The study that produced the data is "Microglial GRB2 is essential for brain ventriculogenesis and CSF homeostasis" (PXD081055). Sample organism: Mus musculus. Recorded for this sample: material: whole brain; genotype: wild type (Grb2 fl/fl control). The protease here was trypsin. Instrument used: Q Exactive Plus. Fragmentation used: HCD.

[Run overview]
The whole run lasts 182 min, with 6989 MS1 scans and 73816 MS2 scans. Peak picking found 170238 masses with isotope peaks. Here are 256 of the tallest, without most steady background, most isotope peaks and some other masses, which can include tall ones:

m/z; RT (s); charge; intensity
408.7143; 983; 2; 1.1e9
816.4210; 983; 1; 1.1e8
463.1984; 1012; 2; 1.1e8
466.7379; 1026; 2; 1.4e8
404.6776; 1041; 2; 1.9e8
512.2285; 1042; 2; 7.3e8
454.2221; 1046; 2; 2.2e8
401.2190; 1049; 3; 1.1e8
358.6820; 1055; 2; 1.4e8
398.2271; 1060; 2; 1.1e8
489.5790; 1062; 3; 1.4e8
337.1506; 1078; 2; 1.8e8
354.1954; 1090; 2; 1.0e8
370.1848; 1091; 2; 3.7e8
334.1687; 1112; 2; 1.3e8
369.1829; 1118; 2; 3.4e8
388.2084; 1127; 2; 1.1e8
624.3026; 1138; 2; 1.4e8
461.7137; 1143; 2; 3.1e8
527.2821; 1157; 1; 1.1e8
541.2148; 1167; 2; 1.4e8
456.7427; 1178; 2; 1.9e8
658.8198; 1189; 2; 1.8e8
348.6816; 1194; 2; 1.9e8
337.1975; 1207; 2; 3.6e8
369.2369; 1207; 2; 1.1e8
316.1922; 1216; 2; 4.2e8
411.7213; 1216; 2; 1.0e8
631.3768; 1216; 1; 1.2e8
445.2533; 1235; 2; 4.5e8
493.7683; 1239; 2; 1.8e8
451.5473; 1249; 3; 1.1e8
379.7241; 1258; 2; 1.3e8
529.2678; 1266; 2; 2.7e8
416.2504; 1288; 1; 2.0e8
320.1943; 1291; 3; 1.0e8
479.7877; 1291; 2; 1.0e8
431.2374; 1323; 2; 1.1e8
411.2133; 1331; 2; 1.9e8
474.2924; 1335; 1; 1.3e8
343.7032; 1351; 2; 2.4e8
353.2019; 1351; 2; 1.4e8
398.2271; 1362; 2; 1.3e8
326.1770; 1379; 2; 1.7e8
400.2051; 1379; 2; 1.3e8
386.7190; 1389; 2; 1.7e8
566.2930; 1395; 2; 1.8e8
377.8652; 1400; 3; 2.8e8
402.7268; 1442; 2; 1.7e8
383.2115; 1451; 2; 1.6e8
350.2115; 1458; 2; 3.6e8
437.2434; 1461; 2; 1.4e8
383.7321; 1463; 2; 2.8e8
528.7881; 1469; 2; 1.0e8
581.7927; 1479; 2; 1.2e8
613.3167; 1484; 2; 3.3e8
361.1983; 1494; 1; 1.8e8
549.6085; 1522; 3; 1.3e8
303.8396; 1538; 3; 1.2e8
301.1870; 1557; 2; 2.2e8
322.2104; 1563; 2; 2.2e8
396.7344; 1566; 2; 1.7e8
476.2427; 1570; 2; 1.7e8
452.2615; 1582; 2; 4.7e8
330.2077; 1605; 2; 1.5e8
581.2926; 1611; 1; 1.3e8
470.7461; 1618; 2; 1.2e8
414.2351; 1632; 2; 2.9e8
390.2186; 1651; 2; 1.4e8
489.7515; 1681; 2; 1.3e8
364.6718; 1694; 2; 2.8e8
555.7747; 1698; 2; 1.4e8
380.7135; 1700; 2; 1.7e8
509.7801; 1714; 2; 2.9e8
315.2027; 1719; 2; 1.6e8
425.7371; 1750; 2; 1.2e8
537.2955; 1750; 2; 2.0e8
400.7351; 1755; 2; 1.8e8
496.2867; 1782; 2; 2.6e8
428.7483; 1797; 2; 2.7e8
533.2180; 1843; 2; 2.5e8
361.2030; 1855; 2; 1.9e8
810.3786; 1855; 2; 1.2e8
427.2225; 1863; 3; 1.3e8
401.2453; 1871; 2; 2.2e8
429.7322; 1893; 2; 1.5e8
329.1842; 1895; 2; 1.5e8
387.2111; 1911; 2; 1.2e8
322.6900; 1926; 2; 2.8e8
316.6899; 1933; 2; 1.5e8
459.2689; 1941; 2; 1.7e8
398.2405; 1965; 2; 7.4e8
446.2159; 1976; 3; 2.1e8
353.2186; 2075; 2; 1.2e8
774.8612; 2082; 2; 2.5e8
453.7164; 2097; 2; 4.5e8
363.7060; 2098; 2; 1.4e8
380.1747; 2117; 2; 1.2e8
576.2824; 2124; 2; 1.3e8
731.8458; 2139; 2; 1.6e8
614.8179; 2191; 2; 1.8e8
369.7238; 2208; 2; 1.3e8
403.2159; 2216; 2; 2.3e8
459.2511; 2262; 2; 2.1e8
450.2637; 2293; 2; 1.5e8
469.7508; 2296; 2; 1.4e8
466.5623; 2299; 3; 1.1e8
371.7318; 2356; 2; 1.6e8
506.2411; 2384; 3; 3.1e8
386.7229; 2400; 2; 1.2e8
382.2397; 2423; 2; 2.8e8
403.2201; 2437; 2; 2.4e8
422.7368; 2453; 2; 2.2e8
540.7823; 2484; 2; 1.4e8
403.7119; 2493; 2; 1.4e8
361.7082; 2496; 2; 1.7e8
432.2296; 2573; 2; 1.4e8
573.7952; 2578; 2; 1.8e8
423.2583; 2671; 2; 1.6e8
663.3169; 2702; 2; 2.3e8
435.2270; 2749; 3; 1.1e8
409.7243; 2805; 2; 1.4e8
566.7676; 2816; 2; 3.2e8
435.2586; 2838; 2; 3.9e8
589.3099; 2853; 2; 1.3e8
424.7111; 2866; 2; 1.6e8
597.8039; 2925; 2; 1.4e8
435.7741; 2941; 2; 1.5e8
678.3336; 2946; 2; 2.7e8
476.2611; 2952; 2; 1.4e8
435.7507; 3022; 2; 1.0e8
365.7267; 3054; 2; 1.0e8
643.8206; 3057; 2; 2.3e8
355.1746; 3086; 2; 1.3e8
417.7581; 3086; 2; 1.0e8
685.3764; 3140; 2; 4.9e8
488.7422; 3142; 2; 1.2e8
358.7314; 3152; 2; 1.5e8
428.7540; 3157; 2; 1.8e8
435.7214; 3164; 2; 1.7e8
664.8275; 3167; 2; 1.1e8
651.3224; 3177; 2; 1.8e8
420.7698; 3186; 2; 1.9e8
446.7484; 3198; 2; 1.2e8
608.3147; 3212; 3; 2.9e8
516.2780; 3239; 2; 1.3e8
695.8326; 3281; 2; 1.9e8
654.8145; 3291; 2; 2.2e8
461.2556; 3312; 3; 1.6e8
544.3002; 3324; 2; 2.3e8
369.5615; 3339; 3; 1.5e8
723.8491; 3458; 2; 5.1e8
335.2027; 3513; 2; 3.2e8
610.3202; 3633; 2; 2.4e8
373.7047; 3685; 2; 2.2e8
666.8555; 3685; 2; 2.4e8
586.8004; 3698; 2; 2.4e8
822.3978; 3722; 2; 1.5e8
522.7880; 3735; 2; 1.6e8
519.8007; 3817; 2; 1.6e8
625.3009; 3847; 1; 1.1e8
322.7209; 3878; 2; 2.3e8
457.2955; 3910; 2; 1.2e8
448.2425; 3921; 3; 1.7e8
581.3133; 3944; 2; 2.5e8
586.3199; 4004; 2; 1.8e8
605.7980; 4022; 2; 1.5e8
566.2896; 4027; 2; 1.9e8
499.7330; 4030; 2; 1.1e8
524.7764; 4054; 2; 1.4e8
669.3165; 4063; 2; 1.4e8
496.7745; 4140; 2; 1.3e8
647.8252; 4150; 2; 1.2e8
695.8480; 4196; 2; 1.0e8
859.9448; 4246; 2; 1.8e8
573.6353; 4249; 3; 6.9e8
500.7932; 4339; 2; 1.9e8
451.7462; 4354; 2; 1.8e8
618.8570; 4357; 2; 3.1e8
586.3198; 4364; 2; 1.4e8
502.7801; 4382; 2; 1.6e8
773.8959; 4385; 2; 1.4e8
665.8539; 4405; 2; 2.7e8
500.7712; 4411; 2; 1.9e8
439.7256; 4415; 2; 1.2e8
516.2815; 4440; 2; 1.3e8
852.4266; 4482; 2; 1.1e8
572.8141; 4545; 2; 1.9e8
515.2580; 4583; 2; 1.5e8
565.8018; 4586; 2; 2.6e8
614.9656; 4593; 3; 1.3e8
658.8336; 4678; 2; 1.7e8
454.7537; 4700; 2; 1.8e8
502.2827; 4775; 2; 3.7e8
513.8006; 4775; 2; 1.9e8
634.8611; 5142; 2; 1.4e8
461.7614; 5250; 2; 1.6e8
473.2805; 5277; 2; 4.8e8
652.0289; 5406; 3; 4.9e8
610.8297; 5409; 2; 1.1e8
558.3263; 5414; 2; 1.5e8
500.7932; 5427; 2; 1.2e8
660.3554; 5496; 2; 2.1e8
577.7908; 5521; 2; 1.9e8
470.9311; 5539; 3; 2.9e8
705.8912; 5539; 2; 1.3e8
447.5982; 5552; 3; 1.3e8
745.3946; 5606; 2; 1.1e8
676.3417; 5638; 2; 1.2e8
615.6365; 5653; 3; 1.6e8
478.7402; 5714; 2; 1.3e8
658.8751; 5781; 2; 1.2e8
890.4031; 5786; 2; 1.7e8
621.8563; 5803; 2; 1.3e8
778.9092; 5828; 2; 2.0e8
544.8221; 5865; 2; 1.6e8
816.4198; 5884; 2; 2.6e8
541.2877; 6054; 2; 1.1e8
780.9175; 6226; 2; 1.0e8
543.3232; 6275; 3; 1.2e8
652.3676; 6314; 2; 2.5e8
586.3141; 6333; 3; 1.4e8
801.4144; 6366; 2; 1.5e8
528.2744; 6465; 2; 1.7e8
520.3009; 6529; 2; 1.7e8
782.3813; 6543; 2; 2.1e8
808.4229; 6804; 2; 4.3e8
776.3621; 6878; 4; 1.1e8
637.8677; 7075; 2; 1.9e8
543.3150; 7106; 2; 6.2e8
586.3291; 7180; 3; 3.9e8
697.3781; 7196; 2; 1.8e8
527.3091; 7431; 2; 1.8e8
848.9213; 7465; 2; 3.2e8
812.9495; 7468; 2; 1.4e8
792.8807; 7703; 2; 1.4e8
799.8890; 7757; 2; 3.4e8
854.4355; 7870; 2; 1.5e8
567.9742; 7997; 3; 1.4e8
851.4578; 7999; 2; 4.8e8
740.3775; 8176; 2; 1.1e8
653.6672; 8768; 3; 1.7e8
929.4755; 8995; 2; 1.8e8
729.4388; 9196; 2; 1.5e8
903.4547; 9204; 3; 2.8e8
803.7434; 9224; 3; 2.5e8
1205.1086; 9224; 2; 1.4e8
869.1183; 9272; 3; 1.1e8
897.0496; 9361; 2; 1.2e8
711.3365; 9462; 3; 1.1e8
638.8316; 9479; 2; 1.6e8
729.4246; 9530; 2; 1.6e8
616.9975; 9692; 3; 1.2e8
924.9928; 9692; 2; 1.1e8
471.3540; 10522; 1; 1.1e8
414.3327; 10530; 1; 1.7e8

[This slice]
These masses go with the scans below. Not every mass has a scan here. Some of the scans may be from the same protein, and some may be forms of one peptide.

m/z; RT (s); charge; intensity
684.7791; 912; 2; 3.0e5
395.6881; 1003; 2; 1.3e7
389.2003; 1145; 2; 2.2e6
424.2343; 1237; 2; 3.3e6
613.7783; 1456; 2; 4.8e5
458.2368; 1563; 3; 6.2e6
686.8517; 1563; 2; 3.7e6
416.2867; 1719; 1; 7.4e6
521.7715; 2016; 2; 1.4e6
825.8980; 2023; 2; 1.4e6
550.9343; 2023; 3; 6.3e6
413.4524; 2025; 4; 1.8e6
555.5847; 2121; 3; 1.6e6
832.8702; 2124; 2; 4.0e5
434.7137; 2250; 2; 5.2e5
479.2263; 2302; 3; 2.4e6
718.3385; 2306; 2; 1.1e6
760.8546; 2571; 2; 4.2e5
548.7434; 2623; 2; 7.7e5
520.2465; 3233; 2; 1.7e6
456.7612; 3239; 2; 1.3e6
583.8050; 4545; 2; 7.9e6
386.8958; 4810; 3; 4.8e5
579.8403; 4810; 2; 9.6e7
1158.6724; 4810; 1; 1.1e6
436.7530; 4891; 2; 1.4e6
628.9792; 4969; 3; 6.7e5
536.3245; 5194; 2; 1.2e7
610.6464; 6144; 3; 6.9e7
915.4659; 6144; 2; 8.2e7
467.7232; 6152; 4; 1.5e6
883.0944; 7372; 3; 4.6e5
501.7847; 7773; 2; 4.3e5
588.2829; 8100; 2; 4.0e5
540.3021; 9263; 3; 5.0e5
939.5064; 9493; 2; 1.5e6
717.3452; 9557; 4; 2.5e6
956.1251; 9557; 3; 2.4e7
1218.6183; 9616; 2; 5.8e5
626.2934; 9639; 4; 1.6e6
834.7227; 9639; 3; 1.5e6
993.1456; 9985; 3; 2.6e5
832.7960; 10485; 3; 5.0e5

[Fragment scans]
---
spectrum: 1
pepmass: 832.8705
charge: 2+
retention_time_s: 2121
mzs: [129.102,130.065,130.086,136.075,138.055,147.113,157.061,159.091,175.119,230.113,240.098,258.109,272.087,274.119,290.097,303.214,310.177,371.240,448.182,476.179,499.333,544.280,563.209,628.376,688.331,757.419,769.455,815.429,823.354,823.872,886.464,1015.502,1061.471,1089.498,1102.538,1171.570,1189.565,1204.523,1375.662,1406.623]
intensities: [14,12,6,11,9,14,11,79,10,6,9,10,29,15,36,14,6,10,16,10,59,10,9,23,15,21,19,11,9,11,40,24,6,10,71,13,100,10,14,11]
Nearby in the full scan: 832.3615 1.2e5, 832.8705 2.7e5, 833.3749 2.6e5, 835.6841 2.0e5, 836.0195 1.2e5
Assignment: SSDWSSEEEEPVRK (confidence 99%)
What each peak is:
m/z 147.113: y1
m/z 303.214: y2
m/z 499.333: y4
m/z 628.376: y5
m/z 757.419: y6
m/z 886.464: y7
m/z 1015.502: y8
m/z 1102.538: y9
m/z 1189.565: y10
m/z 1375.662: y11
m/z 688.331: y11++
m/z 290.097: b3
m/z 476.179: b4
m/z 563.209: b5
m/z 129.102: y1-H2O
m/z 130.086: y1-NH3
m/z 1171.570: y10-H2O
m/z 157.061: b2-H2O
m/z 272.087: b3-H2O
m/z 448.182: a4
m/z 823.872: p-H2O++
m/z 274.119: WS internal
m/z 159.091: imm W

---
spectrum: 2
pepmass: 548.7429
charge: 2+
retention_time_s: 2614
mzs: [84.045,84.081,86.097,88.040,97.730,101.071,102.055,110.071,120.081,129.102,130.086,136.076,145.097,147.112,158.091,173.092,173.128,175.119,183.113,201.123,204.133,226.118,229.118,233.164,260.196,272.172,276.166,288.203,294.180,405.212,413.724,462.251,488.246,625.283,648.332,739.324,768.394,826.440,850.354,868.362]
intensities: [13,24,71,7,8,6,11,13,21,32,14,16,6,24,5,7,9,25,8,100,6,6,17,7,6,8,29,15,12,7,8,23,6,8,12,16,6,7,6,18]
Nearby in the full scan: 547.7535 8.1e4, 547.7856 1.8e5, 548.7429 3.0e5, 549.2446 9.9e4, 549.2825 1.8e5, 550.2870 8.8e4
Assignment: DLENSDEFK (confidence 99%)
What each peak is:
m/z 147.112: y1
m/z 294.180: y2
m/z 625.283: y5
m/z 739.324: y6
m/z 868.362: y7
m/z 229.118: b2
m/z 129.102: y1-H2O
m/z 130.086: y1-NH3
m/z 405.212: y3-H2O
m/z 850.354: y7-H2O
m/z 88.040: a1
m/z 201.123: a2
m/z 84.045: imm E-H2O
m/z 84.081: imm K-NH3
m/z 86.097: imm L/I
m/z 102.055: imm E
m/z 120.081: imm F

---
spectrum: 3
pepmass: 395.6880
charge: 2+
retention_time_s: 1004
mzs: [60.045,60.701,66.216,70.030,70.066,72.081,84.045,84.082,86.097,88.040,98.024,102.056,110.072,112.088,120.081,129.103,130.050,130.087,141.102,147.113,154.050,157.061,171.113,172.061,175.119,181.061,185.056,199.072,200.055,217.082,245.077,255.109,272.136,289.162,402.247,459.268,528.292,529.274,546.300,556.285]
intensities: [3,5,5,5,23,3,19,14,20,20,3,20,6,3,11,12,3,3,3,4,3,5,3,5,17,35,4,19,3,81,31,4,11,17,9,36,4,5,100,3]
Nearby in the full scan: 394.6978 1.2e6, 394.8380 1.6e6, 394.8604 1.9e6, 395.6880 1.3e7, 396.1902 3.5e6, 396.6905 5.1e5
Assignment: DESGLNR (confidence 98%)
What each peak is:
m/z 175.119: y1
m/z 289.162: y2
m/z 402.247: y3
m/z 459.268: y4
m/z 546.300: y5
m/z 245.077: b2
m/z 272.136: y2-NH3
m/z 528.292: y5-H2O
m/z 529.274: y5-NH3
m/z 88.040: a1
m/z 217.082: a2
m/z 171.113: GL internal
m/z 60.045: imm S
m/z 84.045: imm E-H2O
m/z 86.097: imm L/I
m/z 102.056: imm E
m/z 112.088: imm R-NH3

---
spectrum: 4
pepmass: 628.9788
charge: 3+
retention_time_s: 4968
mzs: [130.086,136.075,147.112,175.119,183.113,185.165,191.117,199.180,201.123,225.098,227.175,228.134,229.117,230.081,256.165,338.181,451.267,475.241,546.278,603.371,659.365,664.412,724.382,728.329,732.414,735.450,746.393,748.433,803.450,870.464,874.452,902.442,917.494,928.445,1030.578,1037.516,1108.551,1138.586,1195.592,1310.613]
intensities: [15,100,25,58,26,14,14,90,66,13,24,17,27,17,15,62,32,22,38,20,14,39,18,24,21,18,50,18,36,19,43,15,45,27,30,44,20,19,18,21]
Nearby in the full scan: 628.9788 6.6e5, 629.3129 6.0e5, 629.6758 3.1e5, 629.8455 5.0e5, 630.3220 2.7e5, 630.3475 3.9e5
Assignment: LIYGQDSAYQSIAHYR (confidence 99%)
What each peak is:
m/z 175.119: y1
m/z 338.181: y2
m/z 475.241: y3
m/z 546.278: y4
m/z 659.365: y5
m/z 746.393: y6
m/z 874.452: y7
m/z 1037.516: y8
m/z 1108.551: y9
m/z 1195.592: y10
m/z 1310.613: y11
m/z 227.175: b2
m/z 199.180: a2
m/z 183.113: SI-H2O internal
m/z 201.123: SI internal
m/z 136.075: imm Y

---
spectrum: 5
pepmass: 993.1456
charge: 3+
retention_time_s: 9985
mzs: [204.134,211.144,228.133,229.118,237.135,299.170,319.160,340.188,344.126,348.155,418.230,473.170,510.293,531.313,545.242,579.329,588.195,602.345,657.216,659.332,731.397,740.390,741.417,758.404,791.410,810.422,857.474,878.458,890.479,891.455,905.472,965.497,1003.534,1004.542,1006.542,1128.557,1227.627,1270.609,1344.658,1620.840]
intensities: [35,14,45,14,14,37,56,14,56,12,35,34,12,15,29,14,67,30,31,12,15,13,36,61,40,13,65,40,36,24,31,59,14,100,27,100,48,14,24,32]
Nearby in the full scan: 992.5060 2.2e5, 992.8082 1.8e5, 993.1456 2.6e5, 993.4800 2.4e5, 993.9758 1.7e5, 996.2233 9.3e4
Assignment: VPLEATFVFPMDEDSAVYSFEALVDGK picked at isotope +1 (confidence 99%)
What each peak is:
m/z 204.134: y2
m/z 319.160: y3
m/z 418.230: y4
m/z 531.313: y5
m/z 602.345: y6
m/z 731.397: y7
m/z 878.458: y8
m/z 965.497: y9
m/z 1128.557: y10
m/z 1227.627: y11
m/z 510.293: b5
m/z 758.404: b7
m/z 857.474: b8
m/z 1004.542: b9
m/z 740.390: b7-H2O
m/z 211.144: PL internal
m/z 340.188: PLE internal
m/z 344.126: PMD internal
m/z 348.155: FEA internal
m/z 473.170: PMDE internal
m/z 588.195: PMDED internal

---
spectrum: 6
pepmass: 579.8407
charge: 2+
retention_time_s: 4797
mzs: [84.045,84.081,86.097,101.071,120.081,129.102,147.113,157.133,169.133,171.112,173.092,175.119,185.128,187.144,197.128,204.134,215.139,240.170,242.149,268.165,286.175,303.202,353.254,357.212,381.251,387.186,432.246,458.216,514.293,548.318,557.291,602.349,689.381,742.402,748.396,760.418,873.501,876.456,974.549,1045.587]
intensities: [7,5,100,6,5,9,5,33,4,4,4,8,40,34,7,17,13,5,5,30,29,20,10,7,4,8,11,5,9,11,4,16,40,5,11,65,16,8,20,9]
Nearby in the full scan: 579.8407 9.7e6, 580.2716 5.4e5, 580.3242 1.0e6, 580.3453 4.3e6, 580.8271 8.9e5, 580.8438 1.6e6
Assignment: IATLASGLEVGK (confidence 99%)
What each peak is:
m/z 147.113: y1
m/z 204.134: y2
m/z 303.202: y3
m/z 432.246: y4
m/z 602.349: y6
m/z 689.381: y7
m/z 760.418: y8
m/z 873.501: y9
m/z 974.549: y10
m/z 1045.587: y11
m/z 185.128: b2
m/z 286.175: b3
m/z 129.102: y1-H2O
m/z 742.402: y8-H2O
m/z 514.293: y11-H2O++
m/z 268.165: b3-H2O
m/z 381.251: b4-H2O
m/z 157.133: a2
m/z 171.112: GL internal
m/z 173.092: AT internal
m/z 187.144: TL-CO internal
m/z 197.128: TL-H2O internal
m/z 215.139: TL internal
m/z 357.212: ATLA internal
m/z 387.186: SGLE internal
m/z 84.045: imm E-H2O
m/z 84.081: imm K-NH3
m/z 86.097: imm L/I

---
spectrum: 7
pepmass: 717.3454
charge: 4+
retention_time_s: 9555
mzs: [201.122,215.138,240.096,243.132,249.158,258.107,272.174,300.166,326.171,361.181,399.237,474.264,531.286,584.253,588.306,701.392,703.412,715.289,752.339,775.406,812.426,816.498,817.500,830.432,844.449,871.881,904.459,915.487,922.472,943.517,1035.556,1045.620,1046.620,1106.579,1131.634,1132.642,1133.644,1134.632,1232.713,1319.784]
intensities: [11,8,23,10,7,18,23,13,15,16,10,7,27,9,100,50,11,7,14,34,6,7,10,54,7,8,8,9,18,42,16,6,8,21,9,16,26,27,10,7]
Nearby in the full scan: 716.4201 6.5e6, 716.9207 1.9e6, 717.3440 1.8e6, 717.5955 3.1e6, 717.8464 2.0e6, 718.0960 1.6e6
Assignment: EQPLDEEMKEAFQNAYLELGGLGER (confidence 90%)
What each peak is:
m/z 361.181: y3
m/z 474.264: y4
m/z 531.286: y5
m/z 588.306: y6
m/z 701.392: y7
m/z 830.432: y8
m/z 943.517: y9
m/z 1106.579: y10
m/z 258.107: b2
m/z 812.426: y8-H2O
m/z 240.096: b2-H2O
m/z 871.881: b15-H2O++
m/z 215.138: LE-CO internal
m/z 243.132: LE internal
m/z 326.171: PLD internal
m/z 584.253: PLDEE internal
m/z 715.289: PLDEEM internal

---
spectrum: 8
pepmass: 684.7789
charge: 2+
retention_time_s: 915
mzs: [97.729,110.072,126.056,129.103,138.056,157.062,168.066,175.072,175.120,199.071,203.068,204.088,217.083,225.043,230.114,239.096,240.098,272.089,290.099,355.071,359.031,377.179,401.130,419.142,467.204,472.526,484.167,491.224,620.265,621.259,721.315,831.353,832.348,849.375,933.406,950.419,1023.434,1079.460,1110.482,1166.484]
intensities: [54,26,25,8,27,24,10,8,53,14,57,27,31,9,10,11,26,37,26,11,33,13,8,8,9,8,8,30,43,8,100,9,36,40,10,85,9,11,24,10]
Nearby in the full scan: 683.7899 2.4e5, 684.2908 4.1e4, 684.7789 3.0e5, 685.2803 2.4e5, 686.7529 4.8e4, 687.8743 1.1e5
Assignment: SDSETQTENSDR (confidence 99%)
What each peak is:
m/z 175.120: y1
m/z 377.179: y3
m/z 491.224: y4
m/z 620.265: y5
m/z 721.315: y6
m/z 849.375: y7
m/z 950.419: y8
m/z 1079.460: y9
m/z 1166.484: y10
m/z 203.068: b2
m/z 290.099: b3
m/z 419.142: b4
m/z 831.353: y7-H2O
m/z 832.348: y7-NH3
m/z 933.406: y8-NH3
m/z 467.204: y8-NH3++
m/z 272.089: b3-H2O
m/z 401.130: b4-H2O
m/z 175.072: a2
m/z 199.071: SE-H2O internal
m/z 217.083: SE internal
m/z 230.114: TQ internal

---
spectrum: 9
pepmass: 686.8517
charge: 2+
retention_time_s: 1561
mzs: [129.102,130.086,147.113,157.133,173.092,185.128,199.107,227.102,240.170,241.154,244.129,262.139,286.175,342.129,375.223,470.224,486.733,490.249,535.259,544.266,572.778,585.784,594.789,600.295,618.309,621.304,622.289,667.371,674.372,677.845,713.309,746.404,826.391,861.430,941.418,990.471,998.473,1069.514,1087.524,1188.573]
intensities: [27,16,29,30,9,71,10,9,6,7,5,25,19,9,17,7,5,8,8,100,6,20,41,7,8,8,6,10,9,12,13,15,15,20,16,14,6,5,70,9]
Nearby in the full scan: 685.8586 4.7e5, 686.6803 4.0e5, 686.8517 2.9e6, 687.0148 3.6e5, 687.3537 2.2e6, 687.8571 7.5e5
Assignment: LATPEDKQDIDK (confidence 99%)
What each peak is:
m/z 147.113: y1
m/z 262.139: y2
m/z 375.223: y3
m/z 490.249: y4
m/z 618.309: y5
m/z 746.404: y6
m/z 861.430: y7
m/z 990.471: y8
m/z 1087.524: y9
m/z 544.266: y9++
m/z 1188.573: y10
m/z 594.789: y10++
m/z 185.128: b2
m/z 286.175: b3
m/z 998.473: b9
m/z 129.102: y1-H2O
m/z 130.086: y1-NH3
m/z 244.129: y2-H2O
m/z 600.295: y5-H2O
m/z 486.733: y8-H2O++
m/z 1069.514: y9-H2O
m/z 535.259: y9-H2O++
m/z 585.784: y10-H2O++
m/z 621.304: y11-H2O++
m/z 157.133: a2
m/z 677.845: p-H2O++
m/z 173.092: AT internal
m/z 199.107: TP internal
m/z 227.102: PE internal
m/z 342.129: PED internal
m/z 470.224: PEDK internal
m/z 713.309: PEDKQD internal

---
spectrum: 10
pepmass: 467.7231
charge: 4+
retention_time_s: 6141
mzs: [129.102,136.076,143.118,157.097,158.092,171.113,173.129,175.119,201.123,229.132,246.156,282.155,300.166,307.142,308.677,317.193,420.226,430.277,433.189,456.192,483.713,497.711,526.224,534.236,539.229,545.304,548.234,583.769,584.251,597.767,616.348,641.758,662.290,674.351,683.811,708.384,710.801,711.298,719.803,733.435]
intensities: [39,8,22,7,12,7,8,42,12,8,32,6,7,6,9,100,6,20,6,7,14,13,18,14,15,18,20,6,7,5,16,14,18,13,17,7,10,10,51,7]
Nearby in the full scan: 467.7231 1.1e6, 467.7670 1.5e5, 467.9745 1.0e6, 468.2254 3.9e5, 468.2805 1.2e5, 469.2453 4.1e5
Assignment: GVGIISEGNETVEDIAAR, carrying a calcium ion in place of two protons (+37.947 Da) at an undetermined site (confidence 40%)
What each peak is:
m/z 175.119: y1
m/z 246.156: y2
m/z 317.193: y3
m/z 430.277: y4
m/z 545.304: y5
m/z 674.351: y6
m/z 157.097: b2
m/z 158.092: y1-NH3
m/z 229.132: y2-NH3
m/z 300.166: y3-NH3
m/z 129.102: a2
m/z 143.118: GI-CO internal
m/z 171.113: GI internal
m/z 173.129: IS-CO internal
m/z 201.123: IS internal

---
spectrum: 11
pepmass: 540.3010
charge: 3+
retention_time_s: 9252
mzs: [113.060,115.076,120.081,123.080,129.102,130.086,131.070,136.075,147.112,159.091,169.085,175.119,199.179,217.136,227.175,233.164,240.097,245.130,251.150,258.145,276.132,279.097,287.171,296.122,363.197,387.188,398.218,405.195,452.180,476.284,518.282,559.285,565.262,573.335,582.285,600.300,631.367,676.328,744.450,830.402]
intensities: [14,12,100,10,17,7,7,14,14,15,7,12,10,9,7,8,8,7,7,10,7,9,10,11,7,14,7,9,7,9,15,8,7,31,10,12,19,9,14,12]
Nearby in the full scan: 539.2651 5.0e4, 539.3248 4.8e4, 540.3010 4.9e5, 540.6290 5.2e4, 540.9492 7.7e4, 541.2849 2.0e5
Assignment: QQETLFQLLIEEK (confidence 90%)
What each peak is:
m/z 147.112: y1
m/z 405.195: y3
m/z 518.282: y4
m/z 631.367: y5
m/z 744.450: y6
m/z 600.300: b5
m/z 129.102: y1-H2O
m/z 130.086: y1-NH3
m/z 258.145: y2-H2O
m/z 387.188: y3-H2O
m/z 240.097: b2-NH3
m/z 582.285: b5-H2O
m/z 199.179: LL-CO internal
m/z 227.175: LL internal
m/z 276.132: FQ internal
m/z 120.081: imm F

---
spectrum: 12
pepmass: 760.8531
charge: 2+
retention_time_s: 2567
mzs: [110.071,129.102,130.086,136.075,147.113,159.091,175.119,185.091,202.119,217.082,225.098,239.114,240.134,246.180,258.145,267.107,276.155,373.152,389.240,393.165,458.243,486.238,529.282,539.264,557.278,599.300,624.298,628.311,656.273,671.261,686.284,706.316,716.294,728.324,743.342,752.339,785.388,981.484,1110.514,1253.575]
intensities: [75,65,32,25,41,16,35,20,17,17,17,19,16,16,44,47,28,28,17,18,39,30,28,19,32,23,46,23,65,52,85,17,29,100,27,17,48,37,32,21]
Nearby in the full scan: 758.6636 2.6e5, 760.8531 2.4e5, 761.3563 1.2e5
Assignment: WSHEYQEATIEK (confidence 99%)
What each peak is:
m/z 147.113: y1
m/z 276.155: y2
m/z 389.240: y3
m/z 981.484: y8
m/z 624.298: y10++
m/z 129.102: y1-H2O
m/z 130.086: y1-NH3
m/z 258.145: y2-H2O
m/z 393.165: b3-H2O
m/z 752.339: p-NH3++
m/z 110.071: imm H
m/z 136.075: imm Y
m/z 159.091: imm W

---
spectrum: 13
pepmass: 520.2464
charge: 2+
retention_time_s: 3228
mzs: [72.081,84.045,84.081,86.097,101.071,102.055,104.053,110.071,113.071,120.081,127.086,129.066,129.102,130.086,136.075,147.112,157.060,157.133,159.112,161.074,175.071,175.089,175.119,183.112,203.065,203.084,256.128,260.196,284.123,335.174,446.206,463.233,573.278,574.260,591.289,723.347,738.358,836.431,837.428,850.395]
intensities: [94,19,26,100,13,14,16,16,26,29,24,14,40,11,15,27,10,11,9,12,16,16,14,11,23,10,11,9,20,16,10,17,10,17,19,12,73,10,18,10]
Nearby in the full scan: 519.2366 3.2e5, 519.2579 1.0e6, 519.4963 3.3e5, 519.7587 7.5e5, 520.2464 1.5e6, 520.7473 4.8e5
Assignment: N[+0.9840]SVFQQGMK (confidence 98%)
What each peak is:
m/z 147.112: y1
m/z 335.174: y3
m/z 463.233: y4
m/z 591.289: y5
m/z 738.358: y6
m/z 837.428: y7
m/z 203.065: b2
m/z 129.102: y1-H2O
m/z 130.086: y1-NH3
m/z 446.206: y4-NH3
m/z 574.260: y5-NH3
m/z 284.123: b3-H2O
m/z 175.071: a2
m/z 72.081: imm V
m/z 84.045: imm Q-NH3
m/z 84.081: imm K-NH3
m/z 101.071: imm Q
m/z 104.053: imm M
m/z 120.081: imm F

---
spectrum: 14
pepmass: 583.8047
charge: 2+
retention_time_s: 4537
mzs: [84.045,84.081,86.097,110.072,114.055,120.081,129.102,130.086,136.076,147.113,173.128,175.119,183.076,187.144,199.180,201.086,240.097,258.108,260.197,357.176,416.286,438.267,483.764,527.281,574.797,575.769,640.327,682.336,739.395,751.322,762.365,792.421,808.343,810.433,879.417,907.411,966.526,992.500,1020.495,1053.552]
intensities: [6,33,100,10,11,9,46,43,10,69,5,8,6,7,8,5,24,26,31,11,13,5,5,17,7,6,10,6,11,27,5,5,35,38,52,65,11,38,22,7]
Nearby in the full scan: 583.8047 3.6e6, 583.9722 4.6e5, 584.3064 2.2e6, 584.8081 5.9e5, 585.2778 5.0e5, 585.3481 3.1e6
Assignment: unidentified

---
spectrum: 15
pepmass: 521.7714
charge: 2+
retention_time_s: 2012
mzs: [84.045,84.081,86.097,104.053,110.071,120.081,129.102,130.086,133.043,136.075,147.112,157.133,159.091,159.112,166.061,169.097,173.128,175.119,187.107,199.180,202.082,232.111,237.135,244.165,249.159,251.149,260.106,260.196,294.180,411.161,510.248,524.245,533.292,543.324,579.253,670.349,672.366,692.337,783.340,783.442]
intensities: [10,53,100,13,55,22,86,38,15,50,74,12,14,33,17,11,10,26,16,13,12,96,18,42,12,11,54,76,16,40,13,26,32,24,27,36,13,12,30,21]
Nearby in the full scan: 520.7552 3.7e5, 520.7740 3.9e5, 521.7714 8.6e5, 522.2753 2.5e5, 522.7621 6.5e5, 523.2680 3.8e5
Assignment: C[+57.0215]VIHGTDLK (confidence 99%)
What each peak is:
m/z 147.112: y1
m/z 260.196: y2
m/z 533.292: y5
m/z 670.349: y6
m/z 260.106: b2
m/z 510.248: b4
m/z 783.340: b7
m/z 129.102: y1-H2O
m/z 130.086: y1-NH3
m/z 133.043: a1
m/z 232.111: a2
m/z 251.149: IH internal
m/z 411.161: HGTD internal
m/z 84.081: imm K-NH3
m/z 86.097: imm L/I
m/z 110.071: imm H

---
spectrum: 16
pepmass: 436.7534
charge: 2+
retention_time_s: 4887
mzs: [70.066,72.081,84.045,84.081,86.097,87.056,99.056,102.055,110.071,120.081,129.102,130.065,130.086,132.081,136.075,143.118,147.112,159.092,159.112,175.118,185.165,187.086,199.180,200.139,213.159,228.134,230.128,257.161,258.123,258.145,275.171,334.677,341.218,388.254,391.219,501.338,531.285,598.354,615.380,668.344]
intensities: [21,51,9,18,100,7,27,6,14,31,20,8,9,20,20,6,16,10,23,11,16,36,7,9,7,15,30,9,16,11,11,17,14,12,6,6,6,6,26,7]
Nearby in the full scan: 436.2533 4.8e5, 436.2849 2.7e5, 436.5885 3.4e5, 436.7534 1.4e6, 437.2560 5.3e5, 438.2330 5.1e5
Assignment: AWNLLQK (confidence 99%)
What each peak is:
m/z 147.112: y1
m/z 275.171: y2
m/z 388.254: y3
m/z 501.338: y4
m/z 615.380: y5
m/z 258.123: b2
m/z 129.102: y1-H2O
m/z 130.086: y1-NH3
m/z 257.161: y2-H2O
m/z 258.145: y2-NH3
m/z 598.354: y5-NH3
m/z 230.128: a2
m/z 341.218: NLL internal
m/z 84.045: imm Q-NH3
m/z 84.081: imm K-NH3
m/z 86.097: imm L/I
m/z 87.056: imm N
m/z 159.092: imm W

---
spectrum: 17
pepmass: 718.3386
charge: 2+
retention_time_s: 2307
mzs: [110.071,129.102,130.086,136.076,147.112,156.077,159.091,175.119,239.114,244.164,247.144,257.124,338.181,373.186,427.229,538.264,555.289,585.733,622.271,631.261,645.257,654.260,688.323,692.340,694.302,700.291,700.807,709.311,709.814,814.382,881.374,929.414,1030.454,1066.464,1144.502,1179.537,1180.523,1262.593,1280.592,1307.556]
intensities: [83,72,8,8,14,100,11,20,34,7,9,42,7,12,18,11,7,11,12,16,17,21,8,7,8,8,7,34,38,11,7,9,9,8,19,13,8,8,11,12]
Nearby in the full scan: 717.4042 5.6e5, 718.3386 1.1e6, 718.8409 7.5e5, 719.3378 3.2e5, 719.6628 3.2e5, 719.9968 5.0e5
Assignment: KYNTDC[+57.0215]VQGLTH (confidence 99%)
What each peak is:
m/z 156.077: y1
m/z 257.124: y2
m/z 427.229: y4
m/z 555.289: y5
m/z 814.382: y7
m/z 929.414: y8
m/z 1030.454: y9
m/z 1144.502: y10
m/z 1307.556: y11
m/z 622.271: b5
m/z 881.374: b7
m/z 1066.464: b9
m/z 1179.537: b10
m/z 1280.592: b11
m/z 239.114: y2-H2O
m/z 538.264: y5-NH3
m/z 1262.593: b11-H2O
m/z 709.814: p-NH3++
m/z 110.071: imm H
m/z 136.076: imm Y

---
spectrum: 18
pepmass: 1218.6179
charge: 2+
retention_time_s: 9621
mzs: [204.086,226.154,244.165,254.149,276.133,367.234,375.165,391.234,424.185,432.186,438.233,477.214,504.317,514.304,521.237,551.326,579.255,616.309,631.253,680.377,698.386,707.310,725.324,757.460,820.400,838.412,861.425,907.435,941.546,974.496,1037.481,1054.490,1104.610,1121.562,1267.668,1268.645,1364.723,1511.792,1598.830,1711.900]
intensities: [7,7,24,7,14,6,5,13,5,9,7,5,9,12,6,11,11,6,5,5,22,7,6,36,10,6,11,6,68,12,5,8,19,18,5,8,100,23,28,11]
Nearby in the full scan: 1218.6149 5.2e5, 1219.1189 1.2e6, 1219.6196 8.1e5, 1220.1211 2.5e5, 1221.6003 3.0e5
Assignment: GFSGTFQLSFPYYPSPGVLFPK (confidence 99%)
What each peak is:
m/z 244.165: y2
m/z 391.234: y3
m/z 504.317: y4
m/z 757.460: y7
m/z 941.546: y9
m/z 1104.610: y10
m/z 1267.668: y11
m/z 1364.723: y12
m/z 1511.792: y13
m/z 1598.830: y14
m/z 1711.900: y15
m/z 725.324: b7
m/z 838.412: b8
m/z 226.154: y2-H2O
m/z 432.186: b5-H2O
m/z 579.255: b6-H2O
m/z 707.310: b7-H2O
m/z 820.400: b8-H2O
m/z 907.435: b9-H2O
m/z 1054.490: b10-H2O
m/z 254.149: PGV internal
m/z 276.133: FQ internal
m/z 367.234: PGVL internal
m/z 424.185: PYY internal
m/z 438.233: PSPGV internal
m/z 514.304: PGVLF internal
m/z 521.237: PYYP internal

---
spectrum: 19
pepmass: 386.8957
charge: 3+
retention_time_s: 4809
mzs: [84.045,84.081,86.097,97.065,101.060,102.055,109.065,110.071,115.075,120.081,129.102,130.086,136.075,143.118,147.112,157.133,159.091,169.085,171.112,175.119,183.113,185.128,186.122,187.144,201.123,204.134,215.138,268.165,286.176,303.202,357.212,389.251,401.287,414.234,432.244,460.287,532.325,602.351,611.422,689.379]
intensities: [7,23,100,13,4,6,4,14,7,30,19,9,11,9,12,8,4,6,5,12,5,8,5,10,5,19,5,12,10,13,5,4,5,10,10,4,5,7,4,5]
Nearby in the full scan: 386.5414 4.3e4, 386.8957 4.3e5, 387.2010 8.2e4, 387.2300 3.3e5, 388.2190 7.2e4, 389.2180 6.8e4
Same neutral mass as scan 6, in a different charge state and at about the same time. Recurring here: scan 6's b2, b3, y1, y2, y3, y4, y6 and y7.
Assignment: IATLASGLEVGK (confidence 99%)
What each peak is:
m/z 147.112: y1
m/z 204.134: y2
m/z 303.202: y3
m/z 432.244: y4
m/z 602.351: y6
m/z 689.379: y7
m/z 185.128: b2
m/z 286.176: b3
m/z 129.102: y1-H2O
m/z 130.086: y1-NH3
m/z 186.122: y2-H2O
m/z 414.234: y4-H2O
m/z 268.165: b3-H2O
m/z 157.133: a2
m/z 143.118: GL-CO internal
m/z 171.112: GL internal
m/z 187.144: TL-CO internal
m/z 215.138: TL internal
m/z 357.212: ATLA internal
m/z 84.045: imm E-H2O
m/z 84.081: imm K-NH3
m/z 86.097: imm L/I
m/z 102.055: imm E

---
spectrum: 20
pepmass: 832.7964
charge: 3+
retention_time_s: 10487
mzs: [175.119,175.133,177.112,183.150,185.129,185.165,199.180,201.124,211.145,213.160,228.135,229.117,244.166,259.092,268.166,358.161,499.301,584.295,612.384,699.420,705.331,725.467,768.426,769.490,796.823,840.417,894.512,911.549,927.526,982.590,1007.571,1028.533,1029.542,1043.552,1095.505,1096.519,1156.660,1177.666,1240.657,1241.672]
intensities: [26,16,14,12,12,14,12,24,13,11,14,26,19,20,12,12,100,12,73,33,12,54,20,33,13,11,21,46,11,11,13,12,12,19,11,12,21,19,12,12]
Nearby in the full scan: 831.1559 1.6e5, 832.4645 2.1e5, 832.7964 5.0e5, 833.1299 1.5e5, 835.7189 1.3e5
Assignment: AVGAGLAEVFQLVEEAWLLPAVGR picked at isotope +1 (confidence 90%)
What each peak is:
m/z 175.119: y1
m/z 499.301: y5
m/z 612.384: y6
m/z 725.467: y7
m/z 911.549: y8
m/z 982.590: y9
m/z 228.135: b3
m/z 768.426: b9
m/z 1043.552: b11
m/z 183.150: LP-CO internal
m/z 185.129: LA internal
m/z 185.165: LV-CO internal
m/z 201.124: EV-CO internal
m/z 211.145: LP internal
m/z 213.160: LV internal
m/z 229.117: EV internal
m/z 259.092: EE internal
m/z 268.166: PAV internal
m/z 358.161: VEE internal

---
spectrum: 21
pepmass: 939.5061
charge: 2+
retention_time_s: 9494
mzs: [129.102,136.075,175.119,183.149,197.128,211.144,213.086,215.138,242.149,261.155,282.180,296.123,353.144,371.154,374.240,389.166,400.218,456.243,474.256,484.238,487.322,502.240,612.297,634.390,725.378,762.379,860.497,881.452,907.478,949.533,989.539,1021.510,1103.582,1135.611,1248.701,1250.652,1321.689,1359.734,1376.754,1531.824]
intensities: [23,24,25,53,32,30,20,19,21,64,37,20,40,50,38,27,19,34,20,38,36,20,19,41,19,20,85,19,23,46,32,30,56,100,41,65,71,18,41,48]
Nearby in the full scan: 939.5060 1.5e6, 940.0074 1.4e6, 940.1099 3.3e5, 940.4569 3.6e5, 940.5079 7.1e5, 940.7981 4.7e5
Assignment: ETTGIQIWSEVFLINK (confidence 99%)
What each peak is:
m/z 261.155: y2
m/z 374.240: y3
m/z 487.322: y4
m/z 634.390: y5
m/z 949.533: y8
m/z 1135.611: y9
m/z 1248.701: y10
m/z 1376.754: y11
m/z 389.166: b4
m/z 129.102: y1-H2O
m/z 1359.734: y11-NH3
m/z 213.086: b2-H2O
m/z 371.154: b4-H2O
m/z 484.238: b5-H2O
m/z 612.297: b6-H2O
m/z 725.378: b7-H2O
m/z 242.149: IQ internal
m/z 400.218: TGIQ internal

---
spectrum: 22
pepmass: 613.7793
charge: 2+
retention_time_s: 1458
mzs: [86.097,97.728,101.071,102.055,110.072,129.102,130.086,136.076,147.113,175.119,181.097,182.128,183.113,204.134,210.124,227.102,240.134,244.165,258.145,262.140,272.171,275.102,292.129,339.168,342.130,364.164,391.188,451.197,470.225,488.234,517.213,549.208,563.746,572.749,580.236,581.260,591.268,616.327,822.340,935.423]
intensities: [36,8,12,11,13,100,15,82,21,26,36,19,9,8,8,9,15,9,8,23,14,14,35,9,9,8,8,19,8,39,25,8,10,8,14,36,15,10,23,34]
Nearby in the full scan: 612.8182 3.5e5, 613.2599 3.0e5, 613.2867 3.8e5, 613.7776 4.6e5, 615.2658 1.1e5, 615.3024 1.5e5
Assignment: YQLNQESC[+57.0215]GK (confidence 99%)
What each peak is:
m/z 147.113: y1
m/z 204.134: y2
m/z 364.164: y3
m/z 451.197: y4
m/z 580.236: y5
m/z 822.340: y7
m/z 935.423: y8
m/z 292.129: b2
m/z 129.102: y1-H2O
m/z 130.086: y1-NH3
m/z 275.102: b2-NH3
m/z 86.097: imm L/I
m/z 101.071: imm Q
m/z 102.055: imm E
m/z 136.076: imm Y

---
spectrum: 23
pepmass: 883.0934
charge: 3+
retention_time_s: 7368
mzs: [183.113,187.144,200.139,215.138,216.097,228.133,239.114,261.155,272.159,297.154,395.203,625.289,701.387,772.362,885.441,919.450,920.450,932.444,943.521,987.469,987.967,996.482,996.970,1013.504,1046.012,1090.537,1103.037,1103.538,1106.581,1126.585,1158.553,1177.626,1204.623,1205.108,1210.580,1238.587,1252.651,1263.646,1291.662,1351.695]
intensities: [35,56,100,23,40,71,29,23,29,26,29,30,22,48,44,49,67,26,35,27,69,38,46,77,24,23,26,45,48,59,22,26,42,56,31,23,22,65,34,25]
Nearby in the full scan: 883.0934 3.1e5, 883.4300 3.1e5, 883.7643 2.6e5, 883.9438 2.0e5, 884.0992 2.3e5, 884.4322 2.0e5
Assignment: NLSQNVQEDDLQHLQLFTEYGR (confidence 99%)
What each peak is:
m/z 395.203: y3
m/z 625.289: y5
m/z 772.362: y6
m/z 885.441: y7
m/z 1013.504: y8
m/z 1126.585: y9
m/z 1263.646: y10
m/z 932.444: y15++
m/z 996.482: y16++
m/z 1046.012: y17++
m/z 1103.037: y18++
m/z 1210.580: y20++
m/z 228.133: b2
m/z 987.469: y16-H2O++
m/z 987.967: y16-NH3++
m/z 1158.553: y19-NH3++
m/z 297.154: b3-H2O
m/z 200.139: a2
m/z 216.097: SQ internal
m/z 1103.538: y18++ M+1

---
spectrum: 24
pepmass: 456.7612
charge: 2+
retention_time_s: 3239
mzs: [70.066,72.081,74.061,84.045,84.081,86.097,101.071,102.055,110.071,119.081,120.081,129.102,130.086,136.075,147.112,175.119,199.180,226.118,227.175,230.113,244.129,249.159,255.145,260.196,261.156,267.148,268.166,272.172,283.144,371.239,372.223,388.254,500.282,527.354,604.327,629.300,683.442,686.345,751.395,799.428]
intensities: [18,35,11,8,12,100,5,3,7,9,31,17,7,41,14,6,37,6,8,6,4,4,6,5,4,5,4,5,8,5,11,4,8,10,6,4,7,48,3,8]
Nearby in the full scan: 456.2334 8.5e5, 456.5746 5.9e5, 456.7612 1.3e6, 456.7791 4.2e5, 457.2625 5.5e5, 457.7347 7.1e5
Assignment: LLGEEVPR (confidence 99%)
What each peak is:
m/z 175.119: y1
m/z 272.172: y2
m/z 371.239: y3
m/z 500.282: y4
m/z 686.345: y6
m/z 799.428: y7
m/z 227.175: b2
m/z 255.145: y2-NH3
m/z 199.180: a2
m/z 70.066: imm P
m/z 72.081: imm V
m/z 84.045: imm E-H2O
m/z 86.097: imm L/I
m/z 102.055: imm E

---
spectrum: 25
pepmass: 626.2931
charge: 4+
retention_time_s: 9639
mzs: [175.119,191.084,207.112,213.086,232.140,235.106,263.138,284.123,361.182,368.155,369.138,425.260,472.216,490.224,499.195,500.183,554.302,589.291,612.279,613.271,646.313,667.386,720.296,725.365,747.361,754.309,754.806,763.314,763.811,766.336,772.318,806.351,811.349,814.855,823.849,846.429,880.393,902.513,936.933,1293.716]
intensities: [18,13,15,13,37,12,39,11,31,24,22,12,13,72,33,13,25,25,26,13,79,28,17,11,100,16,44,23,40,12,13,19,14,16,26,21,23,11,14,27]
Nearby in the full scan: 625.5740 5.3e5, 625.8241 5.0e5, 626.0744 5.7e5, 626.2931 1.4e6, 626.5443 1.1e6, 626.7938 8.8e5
Assignment: QAADMILLDDNFASIVTGVEEGR + a calcium ion in place of two protons (+37.947 Da) (site open) (confidence 90%)
What each peak is:
m/z 175.119: y1
m/z 232.140: y2
m/z 361.182: y3
m/z 490.224: y4
m/z 589.291: y5
m/z 646.313: y6
m/z 747.361: y7
m/z 846.429: y8
m/z 823.849: y15++
m/z 880.393: y16++
m/z 936.933: y17++
m/z 472.216: y4-H2O
m/z 368.155: b4-H2O
m/z 369.138: b4-NH3
m/z 499.195: b5-H2O
m/z 500.183: b5-NH3
m/z 612.279: b6-H2O
m/z 725.365: b7-H2O

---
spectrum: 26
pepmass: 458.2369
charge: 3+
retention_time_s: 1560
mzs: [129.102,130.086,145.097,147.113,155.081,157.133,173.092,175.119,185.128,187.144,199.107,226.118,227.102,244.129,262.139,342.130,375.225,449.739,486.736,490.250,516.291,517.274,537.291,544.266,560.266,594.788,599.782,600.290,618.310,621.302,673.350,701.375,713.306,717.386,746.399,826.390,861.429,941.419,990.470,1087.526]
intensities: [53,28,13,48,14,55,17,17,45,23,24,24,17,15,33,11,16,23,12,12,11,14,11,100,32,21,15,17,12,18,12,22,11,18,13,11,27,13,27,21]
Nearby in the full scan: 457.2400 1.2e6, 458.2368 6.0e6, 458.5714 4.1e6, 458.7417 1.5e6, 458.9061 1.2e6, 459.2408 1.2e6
Same neutral mass as scan 9, in a different charge state and at about the same time. Shared peaks include scan 9's y4, y5, y6, y7, y8, y9, y9++ and y10++.
Assignment: LATPEDKQDIDK (confidence 99%)
What each peak is:
m/z 147.113: y1
m/z 262.139: y2
m/z 375.225: y3
m/z 490.250: y4
m/z 618.310: y5
m/z 746.399: y6
m/z 861.429: y7
m/z 990.470: y8
m/z 1087.526: y9
m/z 544.266: y9++
m/z 594.788: y10++
m/z 185.128: b2
m/z 129.102: y1-H2O
m/z 130.086: y1-NH3
m/z 244.129: y2-H2O
m/z 486.736: y8-H2O++
m/z 621.302: y11-H2O++
m/z 157.133: a2
m/z 145.097: AT-CO internal
m/z 155.081: AT-H2O internal
m/z 173.092: AT internal
m/z 199.107: TP internal
m/z 227.102: PE internal
m/z 342.130: PED internal
m/z 713.306: PEDKQD internal

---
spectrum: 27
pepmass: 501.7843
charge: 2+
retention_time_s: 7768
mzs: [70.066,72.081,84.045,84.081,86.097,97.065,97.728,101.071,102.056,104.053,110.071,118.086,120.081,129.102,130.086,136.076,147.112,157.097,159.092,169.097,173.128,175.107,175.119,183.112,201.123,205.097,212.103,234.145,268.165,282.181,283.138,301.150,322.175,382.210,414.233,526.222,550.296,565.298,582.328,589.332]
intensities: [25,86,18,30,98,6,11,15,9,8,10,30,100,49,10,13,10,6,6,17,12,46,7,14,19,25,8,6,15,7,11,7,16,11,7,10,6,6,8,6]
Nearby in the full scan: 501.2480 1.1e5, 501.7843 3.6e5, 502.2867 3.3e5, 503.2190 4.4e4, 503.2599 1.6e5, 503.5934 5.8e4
Assignment: LSVNPAVFGV (confidence 99%)
What each peak is:
m/z 118.086: y1
m/z 175.107: y2
m/z 322.175: y3
m/z 589.332: y6
m/z 201.123: b2
m/z 414.233: b4
m/z 582.328: b6
m/z 157.097: y2-H2O
m/z 183.112: b2-H2O
m/z 282.181: b3-H2O
m/z 565.298: b6-NH3
m/z 173.128: a2
m/z 169.097: PA internal
m/z 205.097: FG internal
m/z 212.103: NP internal
m/z 268.165: PAV internal
m/z 283.138: NPA internal
m/z 301.150: SVN internal
m/z 382.210: VNPA internal
m/z 70.066: imm P
m/z 72.081: imm V
m/z 86.097: imm L/I
m/z 120.081: imm F

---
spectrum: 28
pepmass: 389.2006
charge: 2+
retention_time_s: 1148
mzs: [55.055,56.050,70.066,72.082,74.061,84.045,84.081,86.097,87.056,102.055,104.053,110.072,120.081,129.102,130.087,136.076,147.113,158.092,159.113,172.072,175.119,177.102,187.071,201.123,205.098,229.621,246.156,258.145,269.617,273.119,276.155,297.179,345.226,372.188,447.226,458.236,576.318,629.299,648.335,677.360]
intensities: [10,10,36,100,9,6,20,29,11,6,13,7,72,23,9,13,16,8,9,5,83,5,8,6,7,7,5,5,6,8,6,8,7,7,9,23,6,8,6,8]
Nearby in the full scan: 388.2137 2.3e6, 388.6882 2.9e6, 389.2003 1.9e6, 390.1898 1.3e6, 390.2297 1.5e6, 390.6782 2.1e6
Assignment: TAMEVAR (confidence 95%)
What each peak is:
m/z 175.119: y1
m/z 246.156: y2
m/z 345.226: y3
m/z 158.092: y1-NH3
m/z 74.061: a1
m/z 72.082: imm V
m/z 84.045: imm E-H2O
m/z 102.055: imm E
m/z 104.053: imm M

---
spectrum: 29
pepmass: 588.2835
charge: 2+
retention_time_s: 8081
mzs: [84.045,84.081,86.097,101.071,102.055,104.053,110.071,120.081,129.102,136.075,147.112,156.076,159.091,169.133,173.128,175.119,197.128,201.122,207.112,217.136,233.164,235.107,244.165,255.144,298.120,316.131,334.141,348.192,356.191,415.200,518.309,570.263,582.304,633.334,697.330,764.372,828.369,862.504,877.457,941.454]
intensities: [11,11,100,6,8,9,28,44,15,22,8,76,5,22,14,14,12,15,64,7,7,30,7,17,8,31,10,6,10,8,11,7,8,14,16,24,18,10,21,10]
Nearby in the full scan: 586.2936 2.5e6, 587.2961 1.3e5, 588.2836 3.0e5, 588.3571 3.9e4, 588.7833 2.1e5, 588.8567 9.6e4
Assignment: SFLMDFM[+15.9949]LR (confidence 99%)
What each peak is:
m/z 175.119: y1
m/z 582.304: y4
m/z 697.330: y5
m/z 828.369: y6
m/z 941.454: y7
m/z 235.107: b2
m/z 348.192: b3
m/z 518.309: y4-CH4SO
m/z 633.334: y5-CH4SO
m/z 764.372: y6-CH4SO
m/z 877.457: y7-CH4SO
m/z 207.112: a2
m/z 86.097: imm L/I
m/z 104.053: imm M
m/z 120.081: imm F

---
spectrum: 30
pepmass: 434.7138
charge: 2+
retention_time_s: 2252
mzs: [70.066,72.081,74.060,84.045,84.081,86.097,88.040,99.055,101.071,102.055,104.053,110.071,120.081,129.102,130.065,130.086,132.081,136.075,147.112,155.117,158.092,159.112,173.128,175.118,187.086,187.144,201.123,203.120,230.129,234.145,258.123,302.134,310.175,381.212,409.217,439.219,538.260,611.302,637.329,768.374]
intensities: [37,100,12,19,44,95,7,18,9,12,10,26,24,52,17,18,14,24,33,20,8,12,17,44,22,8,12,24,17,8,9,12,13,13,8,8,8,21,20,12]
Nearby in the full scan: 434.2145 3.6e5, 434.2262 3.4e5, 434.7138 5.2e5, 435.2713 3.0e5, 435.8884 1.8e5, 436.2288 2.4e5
Assignment: AWTEAYK (confidence 95%)
What each peak is:
m/z 147.112: y1
m/z 310.175: y2
m/z 381.212: y3
m/z 611.302: y5
m/z 258.123: b2
m/z 129.102: y1-H2O
m/z 130.086: y1-NH3
m/z 230.129: a2
m/z 74.060: imm T
m/z 84.045: imm E-H2O
m/z 84.081: imm K-NH3
m/z 102.055: imm E
m/z 136.075: imm Y

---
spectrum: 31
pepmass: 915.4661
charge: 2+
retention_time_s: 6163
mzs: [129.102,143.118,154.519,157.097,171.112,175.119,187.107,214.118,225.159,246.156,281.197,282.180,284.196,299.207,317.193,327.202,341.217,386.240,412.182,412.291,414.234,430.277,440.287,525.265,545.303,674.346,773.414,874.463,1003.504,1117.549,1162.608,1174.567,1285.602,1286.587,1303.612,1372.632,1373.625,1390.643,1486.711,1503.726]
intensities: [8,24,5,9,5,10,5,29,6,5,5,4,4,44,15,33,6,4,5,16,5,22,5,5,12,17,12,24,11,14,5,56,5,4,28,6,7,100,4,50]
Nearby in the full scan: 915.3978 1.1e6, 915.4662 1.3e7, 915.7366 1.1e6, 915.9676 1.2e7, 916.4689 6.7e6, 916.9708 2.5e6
Assignment: GVGIISEGNETVEDIAAR (confidence 99%)
What each peak is:
m/z 175.119: y1
m/z 246.156: y2
m/z 317.193: y3
m/z 430.277: y4
m/z 545.303: y5
m/z 674.346: y6
m/z 773.414: y7
m/z 874.463: y8
m/z 1003.504: y9
m/z 1117.549: y10
m/z 1174.567: y11
m/z 1303.612: y12
m/z 1390.643: y13
m/z 1503.726: y14
m/z 157.097: b2
m/z 214.118: b3
m/z 327.202: b4
m/z 440.287: b5
m/z 1286.587: y12-NH3
m/z 1372.632: y13-H2O
m/z 1373.625: y13-NH3
m/z 1486.711: y14-NH3
m/z 129.102: a2
m/z 299.207: a4
m/z 412.291: a5
m/z 143.118: GI-CO internal
m/z 171.112: GI internal
m/z 284.196: GII internal

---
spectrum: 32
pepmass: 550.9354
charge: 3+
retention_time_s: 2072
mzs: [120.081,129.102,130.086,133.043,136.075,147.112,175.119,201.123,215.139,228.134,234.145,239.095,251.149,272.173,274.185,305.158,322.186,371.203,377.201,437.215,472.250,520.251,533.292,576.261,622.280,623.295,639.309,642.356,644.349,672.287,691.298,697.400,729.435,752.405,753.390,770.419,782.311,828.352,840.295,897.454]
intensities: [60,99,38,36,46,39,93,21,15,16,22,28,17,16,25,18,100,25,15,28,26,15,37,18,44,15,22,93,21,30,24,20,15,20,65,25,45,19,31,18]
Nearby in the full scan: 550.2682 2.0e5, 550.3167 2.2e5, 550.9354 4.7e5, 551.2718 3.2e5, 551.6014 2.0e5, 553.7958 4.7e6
Against scan 17, the neutral mass is about 215.12 Da heavier. Shared peaks include scan 17's b5. Shifted by that mass: scan 17's y1 to 371.203 (y3 here), y2 to 472.250 (y4 here), y4 to 642.356 (y6 here), y5 to 770.419 (y7 here).
Assignment: KYNTDC[+57.0215]VQGLTHSK (confidence 99%)
What each peak is:
m/z 147.112: y1
m/z 234.145: y2
m/z 371.203: y3
m/z 472.250: y4
m/z 642.356: y6
m/z 770.419: y7
m/z 623.295: y11++
m/z 622.280: b5
m/z 782.311: b6
m/z 129.102: y1-H2O
m/z 130.086: y1-NH3
m/z 752.405: y7-H2O
m/z 753.390: y7-NH3
m/z 377.201: y7-NH3++
m/z 133.043: imm C(cam)
m/z 136.075: imm Y

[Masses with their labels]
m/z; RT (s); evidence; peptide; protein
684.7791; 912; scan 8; SDSETQTENSDR; Inpp1
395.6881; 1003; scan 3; DESGLNR; Septin5 (or a close relative)
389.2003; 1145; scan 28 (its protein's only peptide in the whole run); TAMEVAR; Slc4a11 (rests on one peptide)
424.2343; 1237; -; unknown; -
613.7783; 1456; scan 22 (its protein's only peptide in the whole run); YQLNQESC[+57.0215]GK; Cx3cl1 (rests on one peptide)
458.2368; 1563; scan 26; LATPEDKQDIDK; Septin5
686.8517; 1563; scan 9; LATPEDKQDIDK; Septin5
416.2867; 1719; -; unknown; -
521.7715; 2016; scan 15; C[+57.0215]VIHGTDLK; Atp1a3
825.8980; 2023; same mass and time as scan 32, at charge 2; KYNTDC[+57.0215]VQGLTHSK; Atp1a3
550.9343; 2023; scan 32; KYNTDC[+57.0215]VQGLTHSK; Atp1a3
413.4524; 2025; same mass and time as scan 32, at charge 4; KYNTDC[+57.0215]VQGLTHSK; Atp1a3
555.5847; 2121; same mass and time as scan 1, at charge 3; SSDWSSEEEEPVRK; Atl1
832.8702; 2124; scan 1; SSDWSSEEEEPVRK; Atl1
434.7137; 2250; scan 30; AWTEAYK; Brinp1
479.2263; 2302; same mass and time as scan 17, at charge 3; KYNTDC[+57.0215]VQGLTH; Atp1a3
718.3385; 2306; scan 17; KYNTDC[+57.0215]VQGLTH; Atp1a3
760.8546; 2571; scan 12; WSHEYQEATIEK; Sarm1
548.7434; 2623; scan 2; DLENSDEFK; Brinp1
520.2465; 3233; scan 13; N[+0.9840]SVFQQGMK; Atp1a3 (or a close relative)
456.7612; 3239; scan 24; LLGEEVPR; Sarm1
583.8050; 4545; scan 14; unknown; -
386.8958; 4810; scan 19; IATLASGLEVGK; Atp1a3
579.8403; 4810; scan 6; IATLASGLEVGK; Atp1a3
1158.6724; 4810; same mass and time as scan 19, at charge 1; IATLASGLEVGK; Atp1a3
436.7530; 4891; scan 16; AWNLLQK; Coasy
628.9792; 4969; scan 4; LIYGQDSAYQSIAHYR; Emd
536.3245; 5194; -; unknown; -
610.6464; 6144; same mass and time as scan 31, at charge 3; GVGIISEGNETVEDIAAR; Atp1a3 (or a close relative)
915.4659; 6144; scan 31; GVGIISEGNETVEDIAAR; Atp1a3 (or a close relative)
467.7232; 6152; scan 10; GVGIISEGNETVEDIAAR plus a calcium ion in place of two protons (+37.947 Da), site not determined (only a guess); Atp1a3 (or a close relative), if the peptide is right
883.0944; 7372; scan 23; NLSQNVQEDDLQHLQLFTEYGR; Atl1
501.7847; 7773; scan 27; LSVNPAVFGV; Vwa5a
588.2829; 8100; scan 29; SFLMDFM[+15.9949]LR; Atl1
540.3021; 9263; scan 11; QQETLFQLLIEEK; Inpp1
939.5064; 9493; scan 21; ETTGIQIWSEVFLINK; Atl1
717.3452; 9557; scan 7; EQPLDEEMKEAFQNAYLELGGLGER; Atp1a3
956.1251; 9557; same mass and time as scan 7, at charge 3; EQPLDEEMKEAFQNAYLELGGLGER; Atp1a3
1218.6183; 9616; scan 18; GFSGTFQLSFPYYPSPGVLFPK; Hp1bp3
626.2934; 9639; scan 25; QAADMILLDDNFASIVTGVEEGR with a calcium ion in place of two protons (+37.947 Da); the site is not settled; Atp1a3 (or a close relative)
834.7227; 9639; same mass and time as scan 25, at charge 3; QAADMILLDDNFASIVTGVEEGR and a calcium ion in place of two protons (+37.947 Da), position not fixed by the fragments; Atp1a3 (or a close relative)
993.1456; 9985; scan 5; VPLEATFVFPMDEDSAVYSFEALVDGK picked at isotope +1; Vwa5a
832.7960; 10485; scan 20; AVGAGLAEVFQLVEEAWLLPAVGR picked at isotope +1; Sarm1

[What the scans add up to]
- Scans 1, 21, 23 and 29: 4 peptides of Atlastin-1 (Atl1, Q8BH66). These scans cover residues 18-31, 81-89, 119-134 and 177-198 of its 558 residues.
- Scans 2 and 30: 2 peptides of BMP/retinoic acid-inducible neural-specific protein 1 (Brinp1, Q920P3). These scans cover residues 296-311 of its 760 residues.
- Scans 3, 9 and 26: 2 peptides of Septin-5 (Septin5, Q9Z2Q6). These scans cover residues 11-22 and 139-145 of its 369 residues. 1 of the peptides could also come from a close relative.
- Scans 5 and 27: 2 peptides of von Willebrand factor A domain-containing protein 5A (Vwa5a, Q99KC8). These scans cover residues 45-71 and 784-793 of its 793 residues.
- Scans 6, 7, 13, 15, 17, 19, 25, 31 and 32: 8 peptides of Sodium/potassium-transporting ATPase subunit alpha-3 (Atp1a3, Q6PIC6). These scans cover residues 44-57, 260-271, 517-541, 620-637, 653-661, 734-756 and 932-940 of its 1013 residues. 3 of the peptides could also come from a close relative. Scan 10 may belong here too.
- Scans 8 and 11: 2 peptides of Inositol polyphosphate 1-phosphatase (Inpp1, P49442). These scans cover residues 24-36 and 240-251 of its 396 residues.
- Scans 12, 20 and 24: 3 peptides of NAD(+) hydrolase SARM1 (Sarm1, Q6PDS3). These scans cover residues 87-110, 396-403 and 683-694 of its 724 residues.